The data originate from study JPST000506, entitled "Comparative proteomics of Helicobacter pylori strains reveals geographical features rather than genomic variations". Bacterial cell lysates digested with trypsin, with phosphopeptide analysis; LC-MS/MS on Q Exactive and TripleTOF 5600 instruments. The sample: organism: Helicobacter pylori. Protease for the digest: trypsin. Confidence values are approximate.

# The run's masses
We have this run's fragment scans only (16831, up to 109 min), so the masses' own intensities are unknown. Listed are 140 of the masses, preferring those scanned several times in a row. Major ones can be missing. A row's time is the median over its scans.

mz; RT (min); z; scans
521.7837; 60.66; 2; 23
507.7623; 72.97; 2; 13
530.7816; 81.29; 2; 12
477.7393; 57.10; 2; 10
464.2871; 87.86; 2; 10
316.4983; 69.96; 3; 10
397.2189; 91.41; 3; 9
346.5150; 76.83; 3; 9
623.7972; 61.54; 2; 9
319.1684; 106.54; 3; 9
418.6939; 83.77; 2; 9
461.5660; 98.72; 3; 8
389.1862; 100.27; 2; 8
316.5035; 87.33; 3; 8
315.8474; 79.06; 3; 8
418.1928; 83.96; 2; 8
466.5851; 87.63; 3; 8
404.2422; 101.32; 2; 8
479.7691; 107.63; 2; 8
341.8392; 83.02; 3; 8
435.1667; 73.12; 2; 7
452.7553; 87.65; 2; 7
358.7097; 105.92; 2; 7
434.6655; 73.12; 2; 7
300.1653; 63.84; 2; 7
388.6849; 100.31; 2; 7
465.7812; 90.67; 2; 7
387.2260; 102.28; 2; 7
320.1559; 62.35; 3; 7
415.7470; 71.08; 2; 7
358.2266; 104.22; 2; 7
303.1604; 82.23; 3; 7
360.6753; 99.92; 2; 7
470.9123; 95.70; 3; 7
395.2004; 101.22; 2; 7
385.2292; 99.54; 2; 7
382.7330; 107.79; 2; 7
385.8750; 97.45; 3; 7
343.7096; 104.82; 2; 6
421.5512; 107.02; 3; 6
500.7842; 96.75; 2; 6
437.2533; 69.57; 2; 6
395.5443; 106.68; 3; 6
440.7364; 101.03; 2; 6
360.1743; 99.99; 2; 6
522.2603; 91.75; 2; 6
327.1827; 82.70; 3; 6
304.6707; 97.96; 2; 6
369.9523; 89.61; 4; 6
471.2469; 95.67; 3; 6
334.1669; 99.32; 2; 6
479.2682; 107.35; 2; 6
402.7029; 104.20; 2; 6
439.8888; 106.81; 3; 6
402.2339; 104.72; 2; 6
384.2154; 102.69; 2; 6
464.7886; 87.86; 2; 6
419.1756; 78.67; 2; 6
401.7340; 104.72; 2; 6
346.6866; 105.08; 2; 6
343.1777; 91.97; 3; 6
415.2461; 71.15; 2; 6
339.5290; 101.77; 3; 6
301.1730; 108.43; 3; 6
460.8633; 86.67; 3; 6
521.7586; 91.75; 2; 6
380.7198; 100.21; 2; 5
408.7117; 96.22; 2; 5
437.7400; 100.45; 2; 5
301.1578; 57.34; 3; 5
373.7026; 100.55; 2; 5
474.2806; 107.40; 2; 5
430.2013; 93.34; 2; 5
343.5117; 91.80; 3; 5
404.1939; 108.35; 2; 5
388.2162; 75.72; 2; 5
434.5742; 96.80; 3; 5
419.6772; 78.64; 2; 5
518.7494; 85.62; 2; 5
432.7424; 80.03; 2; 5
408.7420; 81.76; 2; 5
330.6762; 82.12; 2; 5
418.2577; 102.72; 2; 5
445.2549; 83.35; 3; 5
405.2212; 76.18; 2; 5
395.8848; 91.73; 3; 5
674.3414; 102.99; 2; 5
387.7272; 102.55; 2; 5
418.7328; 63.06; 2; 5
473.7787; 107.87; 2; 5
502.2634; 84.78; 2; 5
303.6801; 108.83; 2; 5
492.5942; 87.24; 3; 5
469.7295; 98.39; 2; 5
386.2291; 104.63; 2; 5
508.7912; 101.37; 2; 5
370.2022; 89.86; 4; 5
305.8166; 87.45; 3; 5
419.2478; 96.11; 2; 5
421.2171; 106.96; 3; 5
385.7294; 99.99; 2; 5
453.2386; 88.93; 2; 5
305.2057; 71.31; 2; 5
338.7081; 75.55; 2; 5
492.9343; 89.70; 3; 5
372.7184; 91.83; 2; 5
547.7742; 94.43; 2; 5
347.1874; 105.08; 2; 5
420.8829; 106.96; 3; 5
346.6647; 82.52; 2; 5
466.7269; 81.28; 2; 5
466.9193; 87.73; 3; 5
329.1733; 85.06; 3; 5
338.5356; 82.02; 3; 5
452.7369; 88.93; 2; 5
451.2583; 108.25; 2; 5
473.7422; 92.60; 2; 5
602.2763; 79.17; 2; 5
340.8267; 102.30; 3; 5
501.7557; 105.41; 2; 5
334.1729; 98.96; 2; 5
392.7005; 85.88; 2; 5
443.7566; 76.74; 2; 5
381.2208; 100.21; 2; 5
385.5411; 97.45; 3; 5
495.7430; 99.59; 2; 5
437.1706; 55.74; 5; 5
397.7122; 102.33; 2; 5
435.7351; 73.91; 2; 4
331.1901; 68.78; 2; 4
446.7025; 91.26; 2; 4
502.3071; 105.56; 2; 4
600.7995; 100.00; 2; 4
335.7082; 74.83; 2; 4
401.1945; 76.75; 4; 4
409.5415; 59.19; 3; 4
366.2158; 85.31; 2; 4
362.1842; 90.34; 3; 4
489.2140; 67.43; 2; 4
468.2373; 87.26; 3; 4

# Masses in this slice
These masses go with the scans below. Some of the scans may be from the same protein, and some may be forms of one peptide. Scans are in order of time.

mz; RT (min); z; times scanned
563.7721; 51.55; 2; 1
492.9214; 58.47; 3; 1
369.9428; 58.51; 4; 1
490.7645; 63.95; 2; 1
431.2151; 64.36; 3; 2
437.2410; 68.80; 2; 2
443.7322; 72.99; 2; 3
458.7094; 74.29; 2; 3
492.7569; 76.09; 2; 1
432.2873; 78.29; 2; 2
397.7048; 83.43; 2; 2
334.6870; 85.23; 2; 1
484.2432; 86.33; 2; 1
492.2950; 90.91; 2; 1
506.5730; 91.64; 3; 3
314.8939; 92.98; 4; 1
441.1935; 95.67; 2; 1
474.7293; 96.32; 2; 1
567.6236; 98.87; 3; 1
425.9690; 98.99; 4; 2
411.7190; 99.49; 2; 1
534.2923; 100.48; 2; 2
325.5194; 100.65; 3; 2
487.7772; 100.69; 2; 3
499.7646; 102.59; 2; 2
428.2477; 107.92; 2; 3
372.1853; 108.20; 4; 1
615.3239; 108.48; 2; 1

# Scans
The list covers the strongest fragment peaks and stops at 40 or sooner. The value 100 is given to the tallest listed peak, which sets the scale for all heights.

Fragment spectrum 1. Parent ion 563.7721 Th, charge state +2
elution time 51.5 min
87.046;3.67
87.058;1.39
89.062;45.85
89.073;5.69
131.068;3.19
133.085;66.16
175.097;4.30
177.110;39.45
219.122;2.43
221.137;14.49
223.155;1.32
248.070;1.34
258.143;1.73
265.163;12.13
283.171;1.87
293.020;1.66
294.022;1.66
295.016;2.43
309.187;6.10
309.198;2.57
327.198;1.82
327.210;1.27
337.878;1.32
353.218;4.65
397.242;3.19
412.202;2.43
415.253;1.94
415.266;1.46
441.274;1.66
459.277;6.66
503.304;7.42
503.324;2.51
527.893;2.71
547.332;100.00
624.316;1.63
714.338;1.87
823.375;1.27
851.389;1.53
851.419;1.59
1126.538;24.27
Putative peptide: SC(cam)VRPGGHEK
Match confidence: 90%
Fragment annotation:
1126.54	parent
714.34	b7
258.14	y2-H2O
624.32	y6
851.39	b8
248.07	b2

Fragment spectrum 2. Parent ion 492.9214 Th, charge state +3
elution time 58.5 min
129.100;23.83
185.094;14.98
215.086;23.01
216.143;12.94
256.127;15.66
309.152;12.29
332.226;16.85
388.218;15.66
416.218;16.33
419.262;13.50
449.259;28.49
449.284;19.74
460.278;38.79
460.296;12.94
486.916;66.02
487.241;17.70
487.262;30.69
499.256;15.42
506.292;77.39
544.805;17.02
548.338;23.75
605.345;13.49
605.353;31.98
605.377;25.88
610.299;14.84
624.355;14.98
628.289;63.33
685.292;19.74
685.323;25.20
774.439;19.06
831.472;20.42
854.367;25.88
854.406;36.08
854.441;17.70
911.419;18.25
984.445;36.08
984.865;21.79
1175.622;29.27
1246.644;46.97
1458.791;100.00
Putative peptide: ETASKEPEVSSK(cam)K
Match confidence: 70%
Next best: another sequence or form 30%
Fragment annotation:
506.29	y4
486.92	parent-H2O+++
628.29	b6-H2O
1246.64	y11
854.41	b8-H2O
605.35	y5
1175.62	y10
831.47	y7
487.24	parent-NH3+++
544.81	y9++
332.23	y2
388.22	internal-TASK
499.26	b5-H2O
419.26	y3

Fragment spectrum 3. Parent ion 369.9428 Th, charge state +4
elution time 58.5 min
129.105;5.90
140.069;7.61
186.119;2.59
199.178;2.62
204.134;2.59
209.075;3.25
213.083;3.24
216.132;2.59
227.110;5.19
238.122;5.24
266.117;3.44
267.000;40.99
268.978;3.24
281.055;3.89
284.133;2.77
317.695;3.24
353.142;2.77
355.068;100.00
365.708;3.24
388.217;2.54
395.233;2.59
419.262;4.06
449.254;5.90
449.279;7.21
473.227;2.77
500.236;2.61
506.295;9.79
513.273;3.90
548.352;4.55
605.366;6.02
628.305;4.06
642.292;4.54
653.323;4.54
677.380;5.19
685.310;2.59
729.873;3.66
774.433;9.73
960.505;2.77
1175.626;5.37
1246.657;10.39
Putative peptide: ETASKE(cam)PEVSSKK
Match confidence: 30%
Next best: ETASKEPEVSSK(cam)K 20%; ETASKEPEVSSKK(cam) 15%; ETASK(cam)EPEVSSKK 5%; another sequence or form 30%
Fragment annotation for the leading candidate:
1246.66	y11
774.43	y7
449.28	y4
1175.63	y10
677.38	y6
213.08	b2-H2O
960.51	y8
500.24	b5-NH3
216.13	y4-H2O++
685.31	b6-H2O

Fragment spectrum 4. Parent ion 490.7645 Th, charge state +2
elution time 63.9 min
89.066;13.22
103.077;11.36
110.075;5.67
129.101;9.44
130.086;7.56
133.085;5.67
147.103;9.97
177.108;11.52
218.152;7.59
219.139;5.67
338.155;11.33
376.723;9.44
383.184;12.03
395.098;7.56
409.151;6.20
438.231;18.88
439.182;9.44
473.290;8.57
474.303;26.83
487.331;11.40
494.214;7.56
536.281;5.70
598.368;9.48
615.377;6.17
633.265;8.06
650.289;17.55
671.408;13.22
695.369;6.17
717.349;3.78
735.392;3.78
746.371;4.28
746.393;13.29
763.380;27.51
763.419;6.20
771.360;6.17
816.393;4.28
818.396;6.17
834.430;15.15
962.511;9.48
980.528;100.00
Putative peptide: GGNHQGVLAK
Match confidence: 99%
Fragment annotation:
980.53	parent
763.38	b8
650.29	b7
834.43	b9
487.33	y5
598.37	y6-NH3
129.10	y1-H2O
376.72	y7++
633.27	b7-NH3
218.15	y2
494.21	b5
130.09	y1-NH3
615.38	y6
746.37	b8-NH3
735.39	a8

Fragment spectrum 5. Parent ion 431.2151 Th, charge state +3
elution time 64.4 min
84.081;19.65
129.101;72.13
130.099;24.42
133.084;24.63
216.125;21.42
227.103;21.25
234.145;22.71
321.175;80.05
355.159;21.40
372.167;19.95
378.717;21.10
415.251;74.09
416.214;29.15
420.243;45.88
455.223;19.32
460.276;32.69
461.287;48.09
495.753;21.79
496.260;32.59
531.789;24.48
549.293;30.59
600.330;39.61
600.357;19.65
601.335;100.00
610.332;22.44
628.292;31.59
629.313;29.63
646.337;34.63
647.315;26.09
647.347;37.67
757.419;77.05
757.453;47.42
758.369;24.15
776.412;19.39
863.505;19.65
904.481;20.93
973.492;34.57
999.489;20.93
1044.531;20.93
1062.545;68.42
Putative peptide: ETASKEPEVSSK
Match confidence: 99%
Fragment annotation:
321.18	y3
129.10	y1-H2O
420.24	y4
646.34	y6
973.49	y9-NH3
628.29	b6-H2O
549.29	y5
629.31	y6-NH3
416.21	internal-ASKE
758.37	y7-NH3
234.15	y2
495.75	y9++
1044.53	y10-NH3
84.08	imm K-NH3

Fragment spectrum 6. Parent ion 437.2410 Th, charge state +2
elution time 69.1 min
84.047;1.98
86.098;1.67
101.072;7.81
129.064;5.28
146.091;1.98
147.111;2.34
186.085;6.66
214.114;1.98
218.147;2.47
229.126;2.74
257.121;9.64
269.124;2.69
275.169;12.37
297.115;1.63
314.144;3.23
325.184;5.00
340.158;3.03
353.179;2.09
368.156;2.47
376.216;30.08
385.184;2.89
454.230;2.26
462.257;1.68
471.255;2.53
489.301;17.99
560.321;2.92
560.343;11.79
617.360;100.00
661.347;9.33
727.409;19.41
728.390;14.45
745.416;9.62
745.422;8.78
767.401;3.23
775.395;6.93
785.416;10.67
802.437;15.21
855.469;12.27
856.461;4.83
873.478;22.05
Putative peptide: AGQGAITGAK
Match confidence: 99%
Fragment annotation:
617.36	y7
376.22	y4
873.48	parent
727.41	y8-H2O
489.30	y5
802.44	y9
728.39	y8-NH3
275.17	y3
560.34	y6
785.42	y9-NH3
257.12	b3
745.42	y8
101.07	a2
186.09	internal-GQ
129.06	b2
314.14	b4
385.18	b5
229.13	a3
368.16	b5-NH3
218.15	y2
147.11	y1
86.10	imm L/I
297.12	b4-NH3

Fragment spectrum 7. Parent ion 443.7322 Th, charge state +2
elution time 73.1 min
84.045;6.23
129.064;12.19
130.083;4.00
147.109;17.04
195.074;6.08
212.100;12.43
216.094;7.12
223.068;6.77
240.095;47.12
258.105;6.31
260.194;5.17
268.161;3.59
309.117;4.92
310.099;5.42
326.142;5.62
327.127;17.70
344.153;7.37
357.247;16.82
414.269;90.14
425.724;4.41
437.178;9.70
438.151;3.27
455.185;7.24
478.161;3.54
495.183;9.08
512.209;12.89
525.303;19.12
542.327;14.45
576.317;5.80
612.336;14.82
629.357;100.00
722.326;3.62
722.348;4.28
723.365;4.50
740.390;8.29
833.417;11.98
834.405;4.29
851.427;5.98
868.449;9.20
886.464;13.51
Putative peptide: EQSQGPLK
Match confidence: 99%
Fragment annotation:
629.36	y6
414.27	y4
240.10	b2-H2O
525.30	y5-NH3
327.13	b3-H2O
147.11	y1
357.25	y3
612.34	y6-NH3
542.33	y5
512.21	b5-H2O
740.39	y7-NH3
344.15	internal-QSQ
455.19	b4-H2O
216.09	internal-QS
258.11	b2
84.05	imm E-H2O
326.14	internal-QSQ-H2O
260.19	y2
722.35	b7-H2O
130.08	y1-NH3
268.16	internal-GPL

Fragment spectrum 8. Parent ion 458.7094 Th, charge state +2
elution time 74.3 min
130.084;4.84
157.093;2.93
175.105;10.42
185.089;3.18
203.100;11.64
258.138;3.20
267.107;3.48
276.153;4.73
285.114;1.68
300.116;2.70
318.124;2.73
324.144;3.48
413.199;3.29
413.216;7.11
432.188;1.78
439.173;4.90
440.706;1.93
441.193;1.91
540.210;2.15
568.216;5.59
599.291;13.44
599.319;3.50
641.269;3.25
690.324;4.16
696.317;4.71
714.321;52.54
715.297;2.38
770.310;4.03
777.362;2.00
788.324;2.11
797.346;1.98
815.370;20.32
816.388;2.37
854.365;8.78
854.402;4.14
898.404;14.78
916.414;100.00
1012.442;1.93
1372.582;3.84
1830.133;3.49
Putative peptide: TTDWHEK
Match confidence: 99%
Fragment annotation:
916.41	parent
714.32	y5
815.37	y6
599.29	y4
203.10	b2
175.11	a2
413.22	y3
568.22	internal-DWHE
439.17	internal-DWH
130.08	y1-NH3
276.15	y2
696.32	y5-H2O
770.31	b6
267.11	internal-HE
324.14	internal-WH
641.27	b5
185.09	b2-H2O
318.12	b3
300.12	b3-H2O
797.35	y6-H2O

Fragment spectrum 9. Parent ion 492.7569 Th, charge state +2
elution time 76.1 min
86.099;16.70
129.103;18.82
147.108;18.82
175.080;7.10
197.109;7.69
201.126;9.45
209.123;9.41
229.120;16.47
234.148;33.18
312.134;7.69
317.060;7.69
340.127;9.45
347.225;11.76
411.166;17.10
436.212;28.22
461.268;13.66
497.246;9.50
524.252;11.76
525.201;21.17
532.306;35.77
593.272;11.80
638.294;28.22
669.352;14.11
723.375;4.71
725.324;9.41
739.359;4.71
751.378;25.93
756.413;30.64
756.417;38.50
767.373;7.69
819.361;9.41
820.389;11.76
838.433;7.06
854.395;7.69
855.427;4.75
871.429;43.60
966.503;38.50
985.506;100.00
Putative peptide: LDSHANLSK
Match confidence: 99%
Fragment annotation:
871.43	y8
532.31	y5
234.15	y2
756.41	y7
436.21	y8++
638.29	b6
751.38	b7
129.10	y1-H2O
411.17	internal-DSHA
86.10	imm L/I
229.12	b2
461.27	y4
347.23	y3
524.25	b5
820.39	b8-H2O
201.13	a2
340.13	internal-DSH
854.40	y8-NH3
739.36	y7-NH3

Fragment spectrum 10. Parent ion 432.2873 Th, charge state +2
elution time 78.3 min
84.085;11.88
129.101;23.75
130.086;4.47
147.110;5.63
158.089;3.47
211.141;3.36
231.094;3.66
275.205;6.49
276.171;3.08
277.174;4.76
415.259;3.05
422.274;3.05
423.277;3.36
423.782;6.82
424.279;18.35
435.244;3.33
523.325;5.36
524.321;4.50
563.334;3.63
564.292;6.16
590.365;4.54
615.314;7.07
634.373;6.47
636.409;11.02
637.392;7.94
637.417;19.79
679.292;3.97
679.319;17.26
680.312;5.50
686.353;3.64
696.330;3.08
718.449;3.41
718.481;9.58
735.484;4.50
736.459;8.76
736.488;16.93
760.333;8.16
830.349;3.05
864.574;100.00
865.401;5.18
Putative peptide: KVITFKK
Match confidence: 99%
Fragment annotation:
129.10	y1-H2O
636.41	y5
423.78	parent-NH3++
275.21	y2
147.11	y1
523.33	y4
735.48	y6
130.09	y1-NH3
718.45	y6-NH3
211.14	b2-NH3
423.28	parent-H2O++
422.27	y3

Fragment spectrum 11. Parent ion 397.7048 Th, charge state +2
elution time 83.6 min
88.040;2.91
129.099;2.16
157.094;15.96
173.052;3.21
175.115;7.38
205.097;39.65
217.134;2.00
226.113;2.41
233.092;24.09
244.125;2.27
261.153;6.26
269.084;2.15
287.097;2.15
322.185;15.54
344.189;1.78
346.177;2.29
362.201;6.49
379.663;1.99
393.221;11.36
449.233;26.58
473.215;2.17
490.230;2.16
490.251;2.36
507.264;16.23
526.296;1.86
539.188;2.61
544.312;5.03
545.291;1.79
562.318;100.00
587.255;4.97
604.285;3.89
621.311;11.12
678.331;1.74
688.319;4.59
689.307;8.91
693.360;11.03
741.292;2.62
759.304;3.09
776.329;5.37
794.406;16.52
Putative peptide: TMLSTNK
Match confidence: 99%
Fragment annotation:
562.32	y5
205.10	a2
449.23	y4
233.09	b2
794.41	parent
693.36	y6
362.20	y3
261.15	y2
544.31	y5-H2O
346.18	b3
244.13	y2-NH3
545.29	y5-NH3
344.19	y3-H2O

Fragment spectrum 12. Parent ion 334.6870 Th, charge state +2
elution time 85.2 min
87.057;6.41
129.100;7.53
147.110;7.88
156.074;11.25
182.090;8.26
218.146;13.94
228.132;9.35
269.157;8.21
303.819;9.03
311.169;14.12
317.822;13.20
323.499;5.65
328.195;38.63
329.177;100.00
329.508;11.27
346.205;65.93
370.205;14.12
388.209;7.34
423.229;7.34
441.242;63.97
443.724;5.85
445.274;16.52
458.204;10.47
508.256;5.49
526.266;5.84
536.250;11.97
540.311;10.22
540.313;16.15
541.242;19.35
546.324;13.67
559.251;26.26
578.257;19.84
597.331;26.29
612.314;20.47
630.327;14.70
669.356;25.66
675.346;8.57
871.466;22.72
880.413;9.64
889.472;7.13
Putative peptide: AGVATIH
Match confidence: 99%
Fragment annotation:
329.18	internal-GVAT
441.24	y4
597.33	y6
540.31	y5
370.21	y3
156.07	y1
228.13	b3
269.16	y2
423.23	y4-H2O

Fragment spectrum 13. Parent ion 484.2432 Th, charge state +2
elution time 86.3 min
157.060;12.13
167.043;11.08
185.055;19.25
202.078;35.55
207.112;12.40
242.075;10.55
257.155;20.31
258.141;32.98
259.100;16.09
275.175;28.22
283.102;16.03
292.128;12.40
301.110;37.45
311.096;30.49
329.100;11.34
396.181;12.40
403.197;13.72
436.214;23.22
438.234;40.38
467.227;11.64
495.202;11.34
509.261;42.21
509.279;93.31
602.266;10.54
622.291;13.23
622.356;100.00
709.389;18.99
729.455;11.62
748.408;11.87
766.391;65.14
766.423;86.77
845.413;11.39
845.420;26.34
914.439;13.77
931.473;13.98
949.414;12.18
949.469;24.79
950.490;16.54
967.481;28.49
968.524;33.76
Putative peptide: SNGSIAYQK
Match confidence: 99%
Fragment annotation:
622.36	y5
509.28	y4
766.42	y7
438.23	y3
258.14	y2-NH3
967.48	parent
275.18	y2
185.06	b2-NH3
709.39	y6
259.10	b3
292.13	internal-YQ
748.41	y7-H2O
242.08	b3-NH3

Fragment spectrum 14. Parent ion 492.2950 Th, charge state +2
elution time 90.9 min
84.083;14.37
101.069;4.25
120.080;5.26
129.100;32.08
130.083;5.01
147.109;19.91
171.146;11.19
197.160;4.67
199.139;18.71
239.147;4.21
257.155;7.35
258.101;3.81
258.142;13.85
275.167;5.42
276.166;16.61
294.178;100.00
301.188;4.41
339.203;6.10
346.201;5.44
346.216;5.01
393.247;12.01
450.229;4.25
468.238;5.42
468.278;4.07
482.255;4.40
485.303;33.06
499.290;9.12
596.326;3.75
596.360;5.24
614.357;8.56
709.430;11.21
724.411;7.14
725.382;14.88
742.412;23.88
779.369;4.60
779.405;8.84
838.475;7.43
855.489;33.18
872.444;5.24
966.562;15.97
Putative peptide: KIQEPLQK
Match confidence: 99%
Fragment annotation:
855.49	y7
485.30	y4
742.41	y6
725.38	y6-NH3
258.14	y2-NH3
709.43	b6
499.29	b4
614.36	y5
838.48	y7-NH3
724.41	y6-H2O
339.20	internal-PLQ
275.17	y2
346.22	b6-H2O++
482.26	b4-NH3
468.28	y4-NH3

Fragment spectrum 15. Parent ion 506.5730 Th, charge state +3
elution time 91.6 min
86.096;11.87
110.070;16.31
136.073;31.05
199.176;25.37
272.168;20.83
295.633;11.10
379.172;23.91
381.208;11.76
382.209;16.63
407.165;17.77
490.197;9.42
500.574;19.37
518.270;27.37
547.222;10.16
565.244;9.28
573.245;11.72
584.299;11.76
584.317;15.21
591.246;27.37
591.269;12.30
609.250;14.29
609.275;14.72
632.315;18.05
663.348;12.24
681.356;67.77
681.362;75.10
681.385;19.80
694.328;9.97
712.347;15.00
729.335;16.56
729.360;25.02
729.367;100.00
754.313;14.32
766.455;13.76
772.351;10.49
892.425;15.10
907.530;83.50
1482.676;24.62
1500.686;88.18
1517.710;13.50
Putative peptide: QTGHTTYPNHSFK
Match confidence: 90%
Fragment annotation:
729.37	y6
136.07	imm Y
518.27	y4
500.57	parent-H2O+++
632.32	y5
407.17	b4-NH3
110.07	imm H
892.43	y7
712.35	y6-NH3
1517.71	parent
381.21	y3

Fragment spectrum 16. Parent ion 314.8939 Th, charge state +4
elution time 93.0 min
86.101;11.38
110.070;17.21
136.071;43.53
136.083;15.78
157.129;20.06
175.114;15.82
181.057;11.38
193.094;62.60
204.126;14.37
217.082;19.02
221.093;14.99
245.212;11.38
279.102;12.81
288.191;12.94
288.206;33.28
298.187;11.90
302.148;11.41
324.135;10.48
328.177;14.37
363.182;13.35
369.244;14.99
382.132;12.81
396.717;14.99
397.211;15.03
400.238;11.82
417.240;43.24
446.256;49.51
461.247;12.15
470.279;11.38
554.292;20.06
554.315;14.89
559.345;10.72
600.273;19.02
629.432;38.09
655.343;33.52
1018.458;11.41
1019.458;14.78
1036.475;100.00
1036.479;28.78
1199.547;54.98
Putative peptide: GYDEHTHELR
Match confidence: 99%
Fragment annotation:
193.09	a2
1199.55	y9
417.24	y3
655.34	y5
288.21	y2
1036.48	y8
600.27	y9++
110.07	imm H
221.09	b2
554.32	y4
1019.46	y8-NH3
328.18	y5++
1018.46	y8-H2O

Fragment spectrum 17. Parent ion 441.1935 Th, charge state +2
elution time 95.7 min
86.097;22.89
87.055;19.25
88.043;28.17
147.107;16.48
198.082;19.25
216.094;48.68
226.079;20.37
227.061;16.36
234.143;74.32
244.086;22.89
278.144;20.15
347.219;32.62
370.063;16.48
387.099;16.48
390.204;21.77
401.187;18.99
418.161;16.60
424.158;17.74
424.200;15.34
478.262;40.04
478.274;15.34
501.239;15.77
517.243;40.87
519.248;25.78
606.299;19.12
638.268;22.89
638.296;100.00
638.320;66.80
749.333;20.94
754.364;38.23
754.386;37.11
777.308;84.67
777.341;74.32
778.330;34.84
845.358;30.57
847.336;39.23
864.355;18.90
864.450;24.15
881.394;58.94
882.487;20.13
Putative peptide: NEC(cam)MLSK
Match confidence: 90%
Fragment annotation:
638.30	y5
234.14	y2
216.09	a2
86.10	imm L/I
749.33	y6-H2O
226.08	b2-H2O
87.06	a1
387.10	b3-NH3
478.27	y4

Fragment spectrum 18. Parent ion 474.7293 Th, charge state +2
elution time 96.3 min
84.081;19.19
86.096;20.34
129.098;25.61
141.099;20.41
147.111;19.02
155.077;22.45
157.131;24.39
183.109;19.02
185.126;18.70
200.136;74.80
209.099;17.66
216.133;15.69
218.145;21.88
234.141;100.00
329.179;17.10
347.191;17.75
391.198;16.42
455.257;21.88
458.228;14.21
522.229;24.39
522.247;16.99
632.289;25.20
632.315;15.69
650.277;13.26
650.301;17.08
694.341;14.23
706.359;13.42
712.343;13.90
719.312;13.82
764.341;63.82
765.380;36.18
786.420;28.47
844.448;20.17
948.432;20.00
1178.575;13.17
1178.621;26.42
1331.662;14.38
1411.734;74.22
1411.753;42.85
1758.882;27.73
Putative peptide: ALNQMSER
Match confidence: 95%
Fragment annotation:
764.34	y6
632.29	y5-H2O
157.13	a2
522.23	y4
86.10	imm L/I
185.13	b2
650.30	y5
391.20	y3

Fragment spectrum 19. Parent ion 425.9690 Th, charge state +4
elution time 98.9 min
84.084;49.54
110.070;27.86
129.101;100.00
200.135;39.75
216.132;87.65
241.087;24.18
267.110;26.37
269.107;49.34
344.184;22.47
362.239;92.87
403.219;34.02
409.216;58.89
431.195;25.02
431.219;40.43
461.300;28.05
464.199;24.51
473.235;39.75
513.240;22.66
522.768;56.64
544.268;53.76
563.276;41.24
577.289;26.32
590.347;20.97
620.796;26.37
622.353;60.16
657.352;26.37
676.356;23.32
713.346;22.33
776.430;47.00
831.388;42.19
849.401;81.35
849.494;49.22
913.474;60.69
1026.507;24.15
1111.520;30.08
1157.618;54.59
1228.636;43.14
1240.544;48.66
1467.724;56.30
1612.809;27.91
Putative peptide: SKQEALMHADEVSKK
Match confidence: 99%
Fragment annotation:
129.10	y1-H2O
362.24	y3
216.13	b2
913.47	y8
522.77	y9++
1467.72	y13-H2O
1157.62	y10
544.27	b5
269.11	internal-MH
1240.54	b11
776.43	y7
1228.64	y11
473.24	b4
1111.52	b10
461.30	y4
110.07	imm H
620.80	b11++
657.35	b6
1026.51	y9-H2O
344.18	y6-H2O++
590.35	y5

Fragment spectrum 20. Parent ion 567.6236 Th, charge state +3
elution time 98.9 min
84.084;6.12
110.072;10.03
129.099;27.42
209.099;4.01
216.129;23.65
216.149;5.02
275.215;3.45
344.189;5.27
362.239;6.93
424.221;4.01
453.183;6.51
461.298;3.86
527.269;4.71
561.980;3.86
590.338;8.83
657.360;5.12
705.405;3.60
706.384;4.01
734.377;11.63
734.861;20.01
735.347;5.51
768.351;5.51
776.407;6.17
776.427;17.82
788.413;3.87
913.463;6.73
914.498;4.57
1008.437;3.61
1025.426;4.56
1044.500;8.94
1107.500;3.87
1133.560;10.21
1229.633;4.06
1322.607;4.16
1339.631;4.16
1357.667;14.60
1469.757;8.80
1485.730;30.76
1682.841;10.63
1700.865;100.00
Same neutral mass as scan 19, at another charge and at about the same time. The peaks in common include scan 19's b2, b6, y3, y4, y5 and y8.
Putative peptide: SKQEALMHADEVSKK
Match confidence: 90%
Fragment annotation:
1485.73	y13
216.13	b2
734.86	y13-NH3++
1357.67	y12
734.38	y13-H2O++
110.07	imm H
1044.50	y9
590.34	y5
362.24	y3
913.46	y8
776.41	y7
344.19	b3
657.36	b6
1322.61	b12-NH3
1339.63	b12
788.41	b7
461.30	y4

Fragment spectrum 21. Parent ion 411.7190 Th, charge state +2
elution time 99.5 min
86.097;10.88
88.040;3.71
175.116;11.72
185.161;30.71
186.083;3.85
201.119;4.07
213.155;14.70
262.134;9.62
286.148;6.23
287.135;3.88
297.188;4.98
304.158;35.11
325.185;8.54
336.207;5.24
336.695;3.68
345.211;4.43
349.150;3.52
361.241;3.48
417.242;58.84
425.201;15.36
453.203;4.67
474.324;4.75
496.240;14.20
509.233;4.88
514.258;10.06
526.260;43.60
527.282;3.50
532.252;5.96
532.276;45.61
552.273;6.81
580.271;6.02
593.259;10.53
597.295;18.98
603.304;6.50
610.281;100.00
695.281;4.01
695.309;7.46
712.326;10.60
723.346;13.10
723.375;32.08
Putative peptide: VLNAYDK
Match confidence: 95%
Fragment annotation:
610.28	y5
723.38	y6
425.20	y3
496.24	y4
86.10	imm L/I
593.26	y5-NH3
88.04	imm D
349.15	internal-NAY

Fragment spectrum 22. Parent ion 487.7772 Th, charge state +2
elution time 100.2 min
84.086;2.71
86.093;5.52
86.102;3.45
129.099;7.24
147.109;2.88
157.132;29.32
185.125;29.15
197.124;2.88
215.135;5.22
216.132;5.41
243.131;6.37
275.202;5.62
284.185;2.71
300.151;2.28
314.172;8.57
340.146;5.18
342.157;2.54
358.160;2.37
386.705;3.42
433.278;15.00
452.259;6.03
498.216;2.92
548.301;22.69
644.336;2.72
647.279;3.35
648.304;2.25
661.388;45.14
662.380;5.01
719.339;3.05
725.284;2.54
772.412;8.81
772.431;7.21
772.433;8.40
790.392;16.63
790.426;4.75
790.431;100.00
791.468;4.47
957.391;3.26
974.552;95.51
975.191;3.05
Putative peptide: ALEIDASKK
Match confidence: 99%
Fragment annotation:
790.43	y7
974.55	parent
661.39	y6
157.13	a2
185.13	b2
548.30	y5
433.28	y4
772.41	y7-H2O
314.17	b3
452.26	y8++
275.20	y2
86.09	imm L/I
216.13	internal-SK
358.16	internal-EID

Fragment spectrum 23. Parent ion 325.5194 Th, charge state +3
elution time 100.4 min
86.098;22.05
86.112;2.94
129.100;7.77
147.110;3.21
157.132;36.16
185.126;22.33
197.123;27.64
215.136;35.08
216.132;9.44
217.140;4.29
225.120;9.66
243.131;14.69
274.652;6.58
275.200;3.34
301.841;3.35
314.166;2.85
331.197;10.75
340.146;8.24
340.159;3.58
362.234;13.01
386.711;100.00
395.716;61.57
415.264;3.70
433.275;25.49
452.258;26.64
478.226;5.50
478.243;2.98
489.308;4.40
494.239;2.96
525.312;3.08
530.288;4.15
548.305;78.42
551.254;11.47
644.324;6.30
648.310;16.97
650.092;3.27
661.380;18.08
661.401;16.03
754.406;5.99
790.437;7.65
The same neutral mass as scan 22, in a different charge state and at about the same time. Recurring here: scan 22's b2, b3, y2, y4, y5, y6, y7 and y8++.
Putative peptide: ALEIDASKK
Match confidence: 99%
Fragment annotation:
386.71	y7-H2O++
548.31	y5
395.72	y7++
157.13	a2
215.14	internal-LE-CO
452.26	y8++
433.28	y4
185.13	b2
86.10	imm L/I
661.38	y6
243.13	internal-LE
362.23	y3
331.20	y6++
225.12	internal-LE-H2O
216.13	internal-SK
129.10	y1-H2O
790.44	y7
274.65	y5++
217.14	y4++
530.29	y5-H2O
415.26	y4-H2O
301.84	y8+++
275.20	y2
147.11	y1
314.17	b3

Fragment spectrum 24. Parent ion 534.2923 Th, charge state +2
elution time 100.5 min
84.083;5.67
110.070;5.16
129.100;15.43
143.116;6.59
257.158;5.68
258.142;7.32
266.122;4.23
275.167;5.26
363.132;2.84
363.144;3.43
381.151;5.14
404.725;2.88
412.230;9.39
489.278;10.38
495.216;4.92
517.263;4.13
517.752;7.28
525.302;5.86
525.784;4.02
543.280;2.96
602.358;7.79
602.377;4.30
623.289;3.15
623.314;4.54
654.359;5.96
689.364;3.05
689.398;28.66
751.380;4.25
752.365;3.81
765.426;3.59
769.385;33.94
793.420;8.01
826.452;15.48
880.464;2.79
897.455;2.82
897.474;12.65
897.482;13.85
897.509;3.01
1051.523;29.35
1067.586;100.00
Putative peptide: GLKDELHQK
Match confidence: 99%
Fragment annotation:
1067.59	parent
769.39	y6
897.48	y7
412.23	y3
793.42	b7
258.14	y2-NH3
143.12	a2
654.36	y5
110.07	imm H
751.38	y6-H2O
525.78	parent-NH3++
752.37	y6-NH3
765.43	a7
543.28	b5
880.46	y7-NH3
Probably mixed in: ENHSINISR [z=2] - b3 381.15, y4 489.28, y6 689.40, y7 826.45

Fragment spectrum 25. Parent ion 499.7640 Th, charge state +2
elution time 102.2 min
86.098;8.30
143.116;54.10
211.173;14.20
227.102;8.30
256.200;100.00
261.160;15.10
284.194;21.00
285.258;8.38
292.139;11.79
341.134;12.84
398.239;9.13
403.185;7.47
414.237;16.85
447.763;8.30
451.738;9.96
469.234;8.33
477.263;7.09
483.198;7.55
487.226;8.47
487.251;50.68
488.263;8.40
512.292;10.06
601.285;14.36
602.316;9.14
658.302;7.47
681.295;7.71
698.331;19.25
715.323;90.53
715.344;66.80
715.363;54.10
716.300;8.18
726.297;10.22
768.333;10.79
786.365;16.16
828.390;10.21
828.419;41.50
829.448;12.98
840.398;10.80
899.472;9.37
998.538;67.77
Putative peptide: (cam)-LLNNPENK
Match confidence: 85%
Next best: another sequence or form 15%
Fragment annotation:
256.20	a2
715.34	y6
143.12	a1
487.25	y4
828.42	y7
284.19	b2
261.16	y2
601.29	y5
512.29	b4
398.24	b3
469.23	y4-H2O
86.10	imm L/I
227.10	internal-PE

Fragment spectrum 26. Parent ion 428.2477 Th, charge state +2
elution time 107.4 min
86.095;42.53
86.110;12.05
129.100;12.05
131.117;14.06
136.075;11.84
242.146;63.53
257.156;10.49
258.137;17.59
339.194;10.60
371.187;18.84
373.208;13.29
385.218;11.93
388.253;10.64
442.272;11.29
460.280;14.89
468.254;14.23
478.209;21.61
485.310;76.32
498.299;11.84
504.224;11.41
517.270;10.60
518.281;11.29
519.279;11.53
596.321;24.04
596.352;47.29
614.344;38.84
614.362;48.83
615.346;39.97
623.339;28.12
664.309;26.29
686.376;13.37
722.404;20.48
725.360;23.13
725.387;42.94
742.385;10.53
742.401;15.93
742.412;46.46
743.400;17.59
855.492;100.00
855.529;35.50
Relative to scan 14, the neutral mass is about 128.09 Da lighter. Shared peaks include scan 14's y4, y5 and y6. Shifted by that mass: scan 14's b4 to 371.19 (b3 here).
Putative peptide: IQEPLQK
Match confidence: 90%
Fragment annotation:
855.49	parent
485.31	y4
242.15	b2
596.35	y5-H2O
742.41	y6
725.39	y6-NH3
86.10	imm L/I
614.34	y5
371.19	b3
468.25	b4
129.10	y1-H2O
388.25	y3

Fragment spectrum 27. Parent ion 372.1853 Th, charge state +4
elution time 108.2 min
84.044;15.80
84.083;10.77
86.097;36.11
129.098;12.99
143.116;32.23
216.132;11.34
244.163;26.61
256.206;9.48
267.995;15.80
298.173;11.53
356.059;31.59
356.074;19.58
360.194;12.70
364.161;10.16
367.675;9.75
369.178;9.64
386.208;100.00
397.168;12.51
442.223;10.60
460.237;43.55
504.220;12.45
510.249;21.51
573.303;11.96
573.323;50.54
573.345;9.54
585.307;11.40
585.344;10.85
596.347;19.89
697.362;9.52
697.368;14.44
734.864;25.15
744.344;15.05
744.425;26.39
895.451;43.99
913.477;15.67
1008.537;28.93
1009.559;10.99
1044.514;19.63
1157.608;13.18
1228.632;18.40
Compared with scan 19, this peptide measures about 215.13 Da lighter. Recurring here: that scan's y8, y10 and y11. Shifted by that mass: that scan's b6 to 442.22 (b4 here).
Putative peptide: QEALMHADEVSKK
Match confidence: 85%
Next best: another sequence or form 15%
Fragment annotation:
573.32	y5-NH3
895.45	y8-H2O
86.10	imm L/I
1044.51	y9
1228.63	y11
84.04	imm E-H2O
913.48	y8
1157.61	y10
504.22	b9-H2O++
442.22	b4

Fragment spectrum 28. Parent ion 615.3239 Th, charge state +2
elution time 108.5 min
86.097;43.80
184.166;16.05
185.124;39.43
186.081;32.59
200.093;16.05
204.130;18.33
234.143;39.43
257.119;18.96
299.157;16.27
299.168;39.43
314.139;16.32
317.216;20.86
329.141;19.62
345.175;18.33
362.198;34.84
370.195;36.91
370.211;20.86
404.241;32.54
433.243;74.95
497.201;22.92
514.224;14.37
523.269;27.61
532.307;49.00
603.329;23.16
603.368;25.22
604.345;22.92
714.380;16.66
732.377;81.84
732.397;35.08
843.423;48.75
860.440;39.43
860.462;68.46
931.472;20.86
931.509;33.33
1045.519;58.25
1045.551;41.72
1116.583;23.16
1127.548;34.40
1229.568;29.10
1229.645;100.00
Putative peptide: IANAQEAVAQSK
Match confidence: 99%
Fragment annotation:
1229.65	parent
433.24	y4
1045.52	y10
532.31	y5
843.42	y8-NH3
86.10	imm L/I
234.14	y2
299.17	b3
860.44	y8
732.40	y7
362.20	y3
523.27	y10++
1116.58	y11
370.21	b4
931.47	y9
329.14	internal-AQE
345.18	y3-NH3
714.38	y7-H2O

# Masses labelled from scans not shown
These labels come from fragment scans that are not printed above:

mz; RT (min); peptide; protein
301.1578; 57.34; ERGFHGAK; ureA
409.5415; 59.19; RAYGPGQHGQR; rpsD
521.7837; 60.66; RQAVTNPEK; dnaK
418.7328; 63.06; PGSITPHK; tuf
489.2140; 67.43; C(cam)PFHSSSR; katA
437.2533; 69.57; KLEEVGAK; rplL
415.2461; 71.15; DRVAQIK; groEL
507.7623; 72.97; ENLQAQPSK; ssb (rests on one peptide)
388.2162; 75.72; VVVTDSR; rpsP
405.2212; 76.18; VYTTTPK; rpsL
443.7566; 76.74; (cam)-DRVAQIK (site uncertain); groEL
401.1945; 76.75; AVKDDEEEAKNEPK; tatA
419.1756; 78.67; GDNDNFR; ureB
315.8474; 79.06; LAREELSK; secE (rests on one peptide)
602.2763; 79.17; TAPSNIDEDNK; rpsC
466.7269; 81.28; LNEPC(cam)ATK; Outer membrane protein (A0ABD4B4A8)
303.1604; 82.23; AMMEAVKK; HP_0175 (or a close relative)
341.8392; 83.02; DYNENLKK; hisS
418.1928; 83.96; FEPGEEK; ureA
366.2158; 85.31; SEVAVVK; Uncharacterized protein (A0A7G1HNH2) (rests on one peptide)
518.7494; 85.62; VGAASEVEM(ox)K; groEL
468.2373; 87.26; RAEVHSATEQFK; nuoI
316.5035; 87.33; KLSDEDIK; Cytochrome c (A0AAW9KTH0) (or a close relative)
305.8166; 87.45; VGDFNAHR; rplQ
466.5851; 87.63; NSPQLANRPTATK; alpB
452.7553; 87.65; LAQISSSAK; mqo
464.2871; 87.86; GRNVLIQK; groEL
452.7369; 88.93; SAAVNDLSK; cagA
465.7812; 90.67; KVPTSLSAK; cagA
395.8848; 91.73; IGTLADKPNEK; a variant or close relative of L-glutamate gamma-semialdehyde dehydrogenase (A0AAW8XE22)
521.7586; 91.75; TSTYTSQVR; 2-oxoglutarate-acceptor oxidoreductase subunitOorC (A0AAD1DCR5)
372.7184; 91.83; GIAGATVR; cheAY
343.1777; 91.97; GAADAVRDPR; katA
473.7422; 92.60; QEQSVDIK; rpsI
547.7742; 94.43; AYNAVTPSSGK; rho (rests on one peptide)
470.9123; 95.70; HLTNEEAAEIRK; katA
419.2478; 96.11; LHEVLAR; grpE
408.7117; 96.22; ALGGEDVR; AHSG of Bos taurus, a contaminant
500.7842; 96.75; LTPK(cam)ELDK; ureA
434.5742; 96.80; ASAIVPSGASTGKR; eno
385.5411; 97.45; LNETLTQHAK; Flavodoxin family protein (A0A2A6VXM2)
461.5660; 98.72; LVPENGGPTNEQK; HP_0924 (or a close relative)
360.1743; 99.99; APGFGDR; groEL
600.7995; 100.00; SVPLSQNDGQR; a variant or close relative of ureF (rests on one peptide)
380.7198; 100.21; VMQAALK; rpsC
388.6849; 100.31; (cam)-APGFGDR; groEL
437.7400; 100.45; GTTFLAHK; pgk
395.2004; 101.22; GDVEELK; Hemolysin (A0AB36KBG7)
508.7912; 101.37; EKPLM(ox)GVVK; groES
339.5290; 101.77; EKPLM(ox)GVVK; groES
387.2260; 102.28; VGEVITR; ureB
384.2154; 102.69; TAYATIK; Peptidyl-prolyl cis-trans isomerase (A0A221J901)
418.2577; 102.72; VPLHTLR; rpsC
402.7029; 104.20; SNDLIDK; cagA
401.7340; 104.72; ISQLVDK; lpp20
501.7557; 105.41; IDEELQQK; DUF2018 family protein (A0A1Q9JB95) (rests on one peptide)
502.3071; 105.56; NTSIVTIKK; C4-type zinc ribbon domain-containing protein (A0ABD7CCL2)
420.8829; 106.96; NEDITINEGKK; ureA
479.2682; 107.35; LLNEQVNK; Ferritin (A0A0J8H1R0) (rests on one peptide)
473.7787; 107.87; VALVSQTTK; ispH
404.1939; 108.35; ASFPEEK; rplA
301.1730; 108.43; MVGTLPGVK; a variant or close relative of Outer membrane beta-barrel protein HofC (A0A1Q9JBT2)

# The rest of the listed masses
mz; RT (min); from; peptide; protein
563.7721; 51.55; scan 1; SC(cam)VRPGGHEK; Nitrogen fixation protein NifU (A0A7K1NYC8)
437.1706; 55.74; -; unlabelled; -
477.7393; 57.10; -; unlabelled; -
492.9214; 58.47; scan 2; ETASKEPEVSSK(cam)K (uncertain); a variant or close relative of Uncharacterized protein (A0A7K1P1W6), if the peptide is right
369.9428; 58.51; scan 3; ETASKE(cam)PEVSSKK (only a guess); a variant or close relative of Uncharacterized protein (A0A7K1P1W6), if the peptide is right
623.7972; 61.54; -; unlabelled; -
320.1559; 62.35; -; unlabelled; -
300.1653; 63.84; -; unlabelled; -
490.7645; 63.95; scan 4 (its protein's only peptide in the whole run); GGNHQGVLAK; 23S rRNA (Guanosine(2251)-2'-O)-methyltransferase RlmB (A0A2A6UW56) (rests on one peptide)
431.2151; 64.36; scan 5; ETASKEPEVSSK; a variant or close relative of Uncharacterized protein (A0A7K1P1W6)
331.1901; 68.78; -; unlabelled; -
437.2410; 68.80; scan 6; AGQGAITGAK; porG
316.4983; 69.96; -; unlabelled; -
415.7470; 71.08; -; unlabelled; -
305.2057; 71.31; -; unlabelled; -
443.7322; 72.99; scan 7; EQSQGPLK; Outer membrane protein (A0A7K1NZG1)
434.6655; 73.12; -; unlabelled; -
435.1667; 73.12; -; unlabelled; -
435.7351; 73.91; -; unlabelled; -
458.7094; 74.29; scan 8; TTDWHEK; Cytochrome c oxidase, monoheme subunit, membrane-bound (FixO) (O24956)
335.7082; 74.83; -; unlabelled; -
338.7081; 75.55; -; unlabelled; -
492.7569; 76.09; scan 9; LDSHANLSK; hldE
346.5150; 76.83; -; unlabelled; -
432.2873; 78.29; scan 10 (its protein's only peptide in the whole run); KVITFKK; rplU (rests on one peptide)
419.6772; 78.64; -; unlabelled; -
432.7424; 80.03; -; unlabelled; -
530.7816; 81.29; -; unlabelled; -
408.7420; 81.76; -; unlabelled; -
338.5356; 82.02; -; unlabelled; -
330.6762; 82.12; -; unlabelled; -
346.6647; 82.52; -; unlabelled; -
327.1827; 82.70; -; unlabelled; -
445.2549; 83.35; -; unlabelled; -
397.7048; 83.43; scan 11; TMLSTNK; Outer membrane protein (A0A7K1NZG1)
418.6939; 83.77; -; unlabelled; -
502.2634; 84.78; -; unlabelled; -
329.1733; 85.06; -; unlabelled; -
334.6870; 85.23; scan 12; AGVATIH; 2-oxoacid:ferredoxin oxidoreductase subunit alpha (A0ABD7CCW7)
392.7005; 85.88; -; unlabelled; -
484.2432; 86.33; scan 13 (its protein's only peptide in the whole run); SNGSIAYQK; ParA family protein (A0A1Q2PBS4) (rests on one peptide)
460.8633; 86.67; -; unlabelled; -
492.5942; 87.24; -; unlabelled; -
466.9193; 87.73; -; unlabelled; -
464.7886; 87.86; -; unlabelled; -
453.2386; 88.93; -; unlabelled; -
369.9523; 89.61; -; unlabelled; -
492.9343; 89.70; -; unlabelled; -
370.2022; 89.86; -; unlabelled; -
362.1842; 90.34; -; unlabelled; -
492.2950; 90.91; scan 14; KIQEPLQK; Chemotaxis protein (A0AAE7PHN8)
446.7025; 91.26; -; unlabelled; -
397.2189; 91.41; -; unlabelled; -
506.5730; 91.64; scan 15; QTGHTTYPNHSFK; L-glutamate gamma-semialdehyde dehydrogenase (A0AAW8XE22)
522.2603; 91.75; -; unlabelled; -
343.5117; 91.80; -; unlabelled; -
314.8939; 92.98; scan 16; GYDEHTHELR; a variant or close relative of L-glutamate gamma-semialdehyde dehydrogenase (A0AAW8XE22)
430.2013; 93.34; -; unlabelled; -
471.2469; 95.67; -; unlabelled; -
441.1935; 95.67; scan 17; NEC(cam)MLSK; hom
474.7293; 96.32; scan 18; ALNQMSER; RNA polymerase sigma factor FliA (A0AAE7ANX7)
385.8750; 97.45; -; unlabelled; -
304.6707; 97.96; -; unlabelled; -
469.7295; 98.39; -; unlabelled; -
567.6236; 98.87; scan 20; SKQEALMHADEVSKK; SPOR domain-containing protein (A0A7K1NY59)
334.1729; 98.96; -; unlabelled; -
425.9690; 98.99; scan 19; SKQEALMHADEVSKK; SPOR domain-containing protein (A0A7K1NY59)
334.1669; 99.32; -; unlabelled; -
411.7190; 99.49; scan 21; VLNAYDK; RNA polymerase sigma factor FliA (A0AAE7ANX7)
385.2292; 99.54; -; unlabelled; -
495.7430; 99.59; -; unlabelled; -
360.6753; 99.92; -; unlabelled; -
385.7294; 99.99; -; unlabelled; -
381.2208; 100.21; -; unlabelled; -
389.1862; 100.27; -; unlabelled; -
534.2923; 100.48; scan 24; GLKDELHQK; gltA
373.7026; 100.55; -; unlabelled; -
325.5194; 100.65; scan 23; ALEIDASKK; ABC transporter substrate-binding protein (A0AAE7TS00)
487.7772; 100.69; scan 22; ALEIDASKK; ABC transporter substrate-binding protein (A0AAE7TS00)
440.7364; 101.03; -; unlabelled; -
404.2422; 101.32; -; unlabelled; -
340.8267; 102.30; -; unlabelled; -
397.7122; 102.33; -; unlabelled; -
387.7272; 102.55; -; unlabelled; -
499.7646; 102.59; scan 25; (cam)-LLNNPENK; L-glutamate gamma-semialdehyde dehydrogenase (A0AAW8XE22)
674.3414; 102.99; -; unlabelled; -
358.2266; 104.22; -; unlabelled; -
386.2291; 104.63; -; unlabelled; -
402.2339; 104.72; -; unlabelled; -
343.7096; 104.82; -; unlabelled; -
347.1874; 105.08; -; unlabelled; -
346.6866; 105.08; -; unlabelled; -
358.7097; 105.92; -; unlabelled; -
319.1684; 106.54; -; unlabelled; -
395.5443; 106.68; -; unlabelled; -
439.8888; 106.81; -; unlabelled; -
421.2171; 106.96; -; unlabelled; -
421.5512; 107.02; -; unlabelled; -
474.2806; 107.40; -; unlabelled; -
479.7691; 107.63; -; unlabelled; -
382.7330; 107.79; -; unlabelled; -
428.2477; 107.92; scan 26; IQEPLQK; Chemotaxis protein (A0AAE7PHN8)
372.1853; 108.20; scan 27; QEALMHADEVSKK; SPOR domain-containing protein (A0A7K1NY59)
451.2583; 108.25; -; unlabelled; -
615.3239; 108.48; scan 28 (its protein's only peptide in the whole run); IANAQEAVAQSK; babB (rests on one peptide)
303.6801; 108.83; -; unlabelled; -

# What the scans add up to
- Scans 7 and 11: 2 peptides of Outer membrane protein (F7218_02955, A0A7K1NZG1). These scans cover residues 138-144 and 347-354 of its 388 residues.
- Scans 14 and 26: 2 peptides of Chemotaxis protein (HG562_00790, A0AAE7PHN8). These scans cover residues 111-118 of its 239 residues.
- Scans 15, 16 and 25: 3 peptides of L-glutamate gamma-semialdehyde dehydrogenase (RGC53_04580, A0AAW8XE22) or of its close relatives.
- Scans 18 and 21: 2 peptides of RNA polymerase sigma factor FliA (HK440_02960, A0AAE7ANX7). These scans cover residues 29-35 and 202-209 of its 258 residues.
- Scans 19, 20 and 27: 2 peptides of SPOR domain-containing protein (F7218_00255, A0A7K1NY59). These scans cover residues 245-259 of its 269 residues.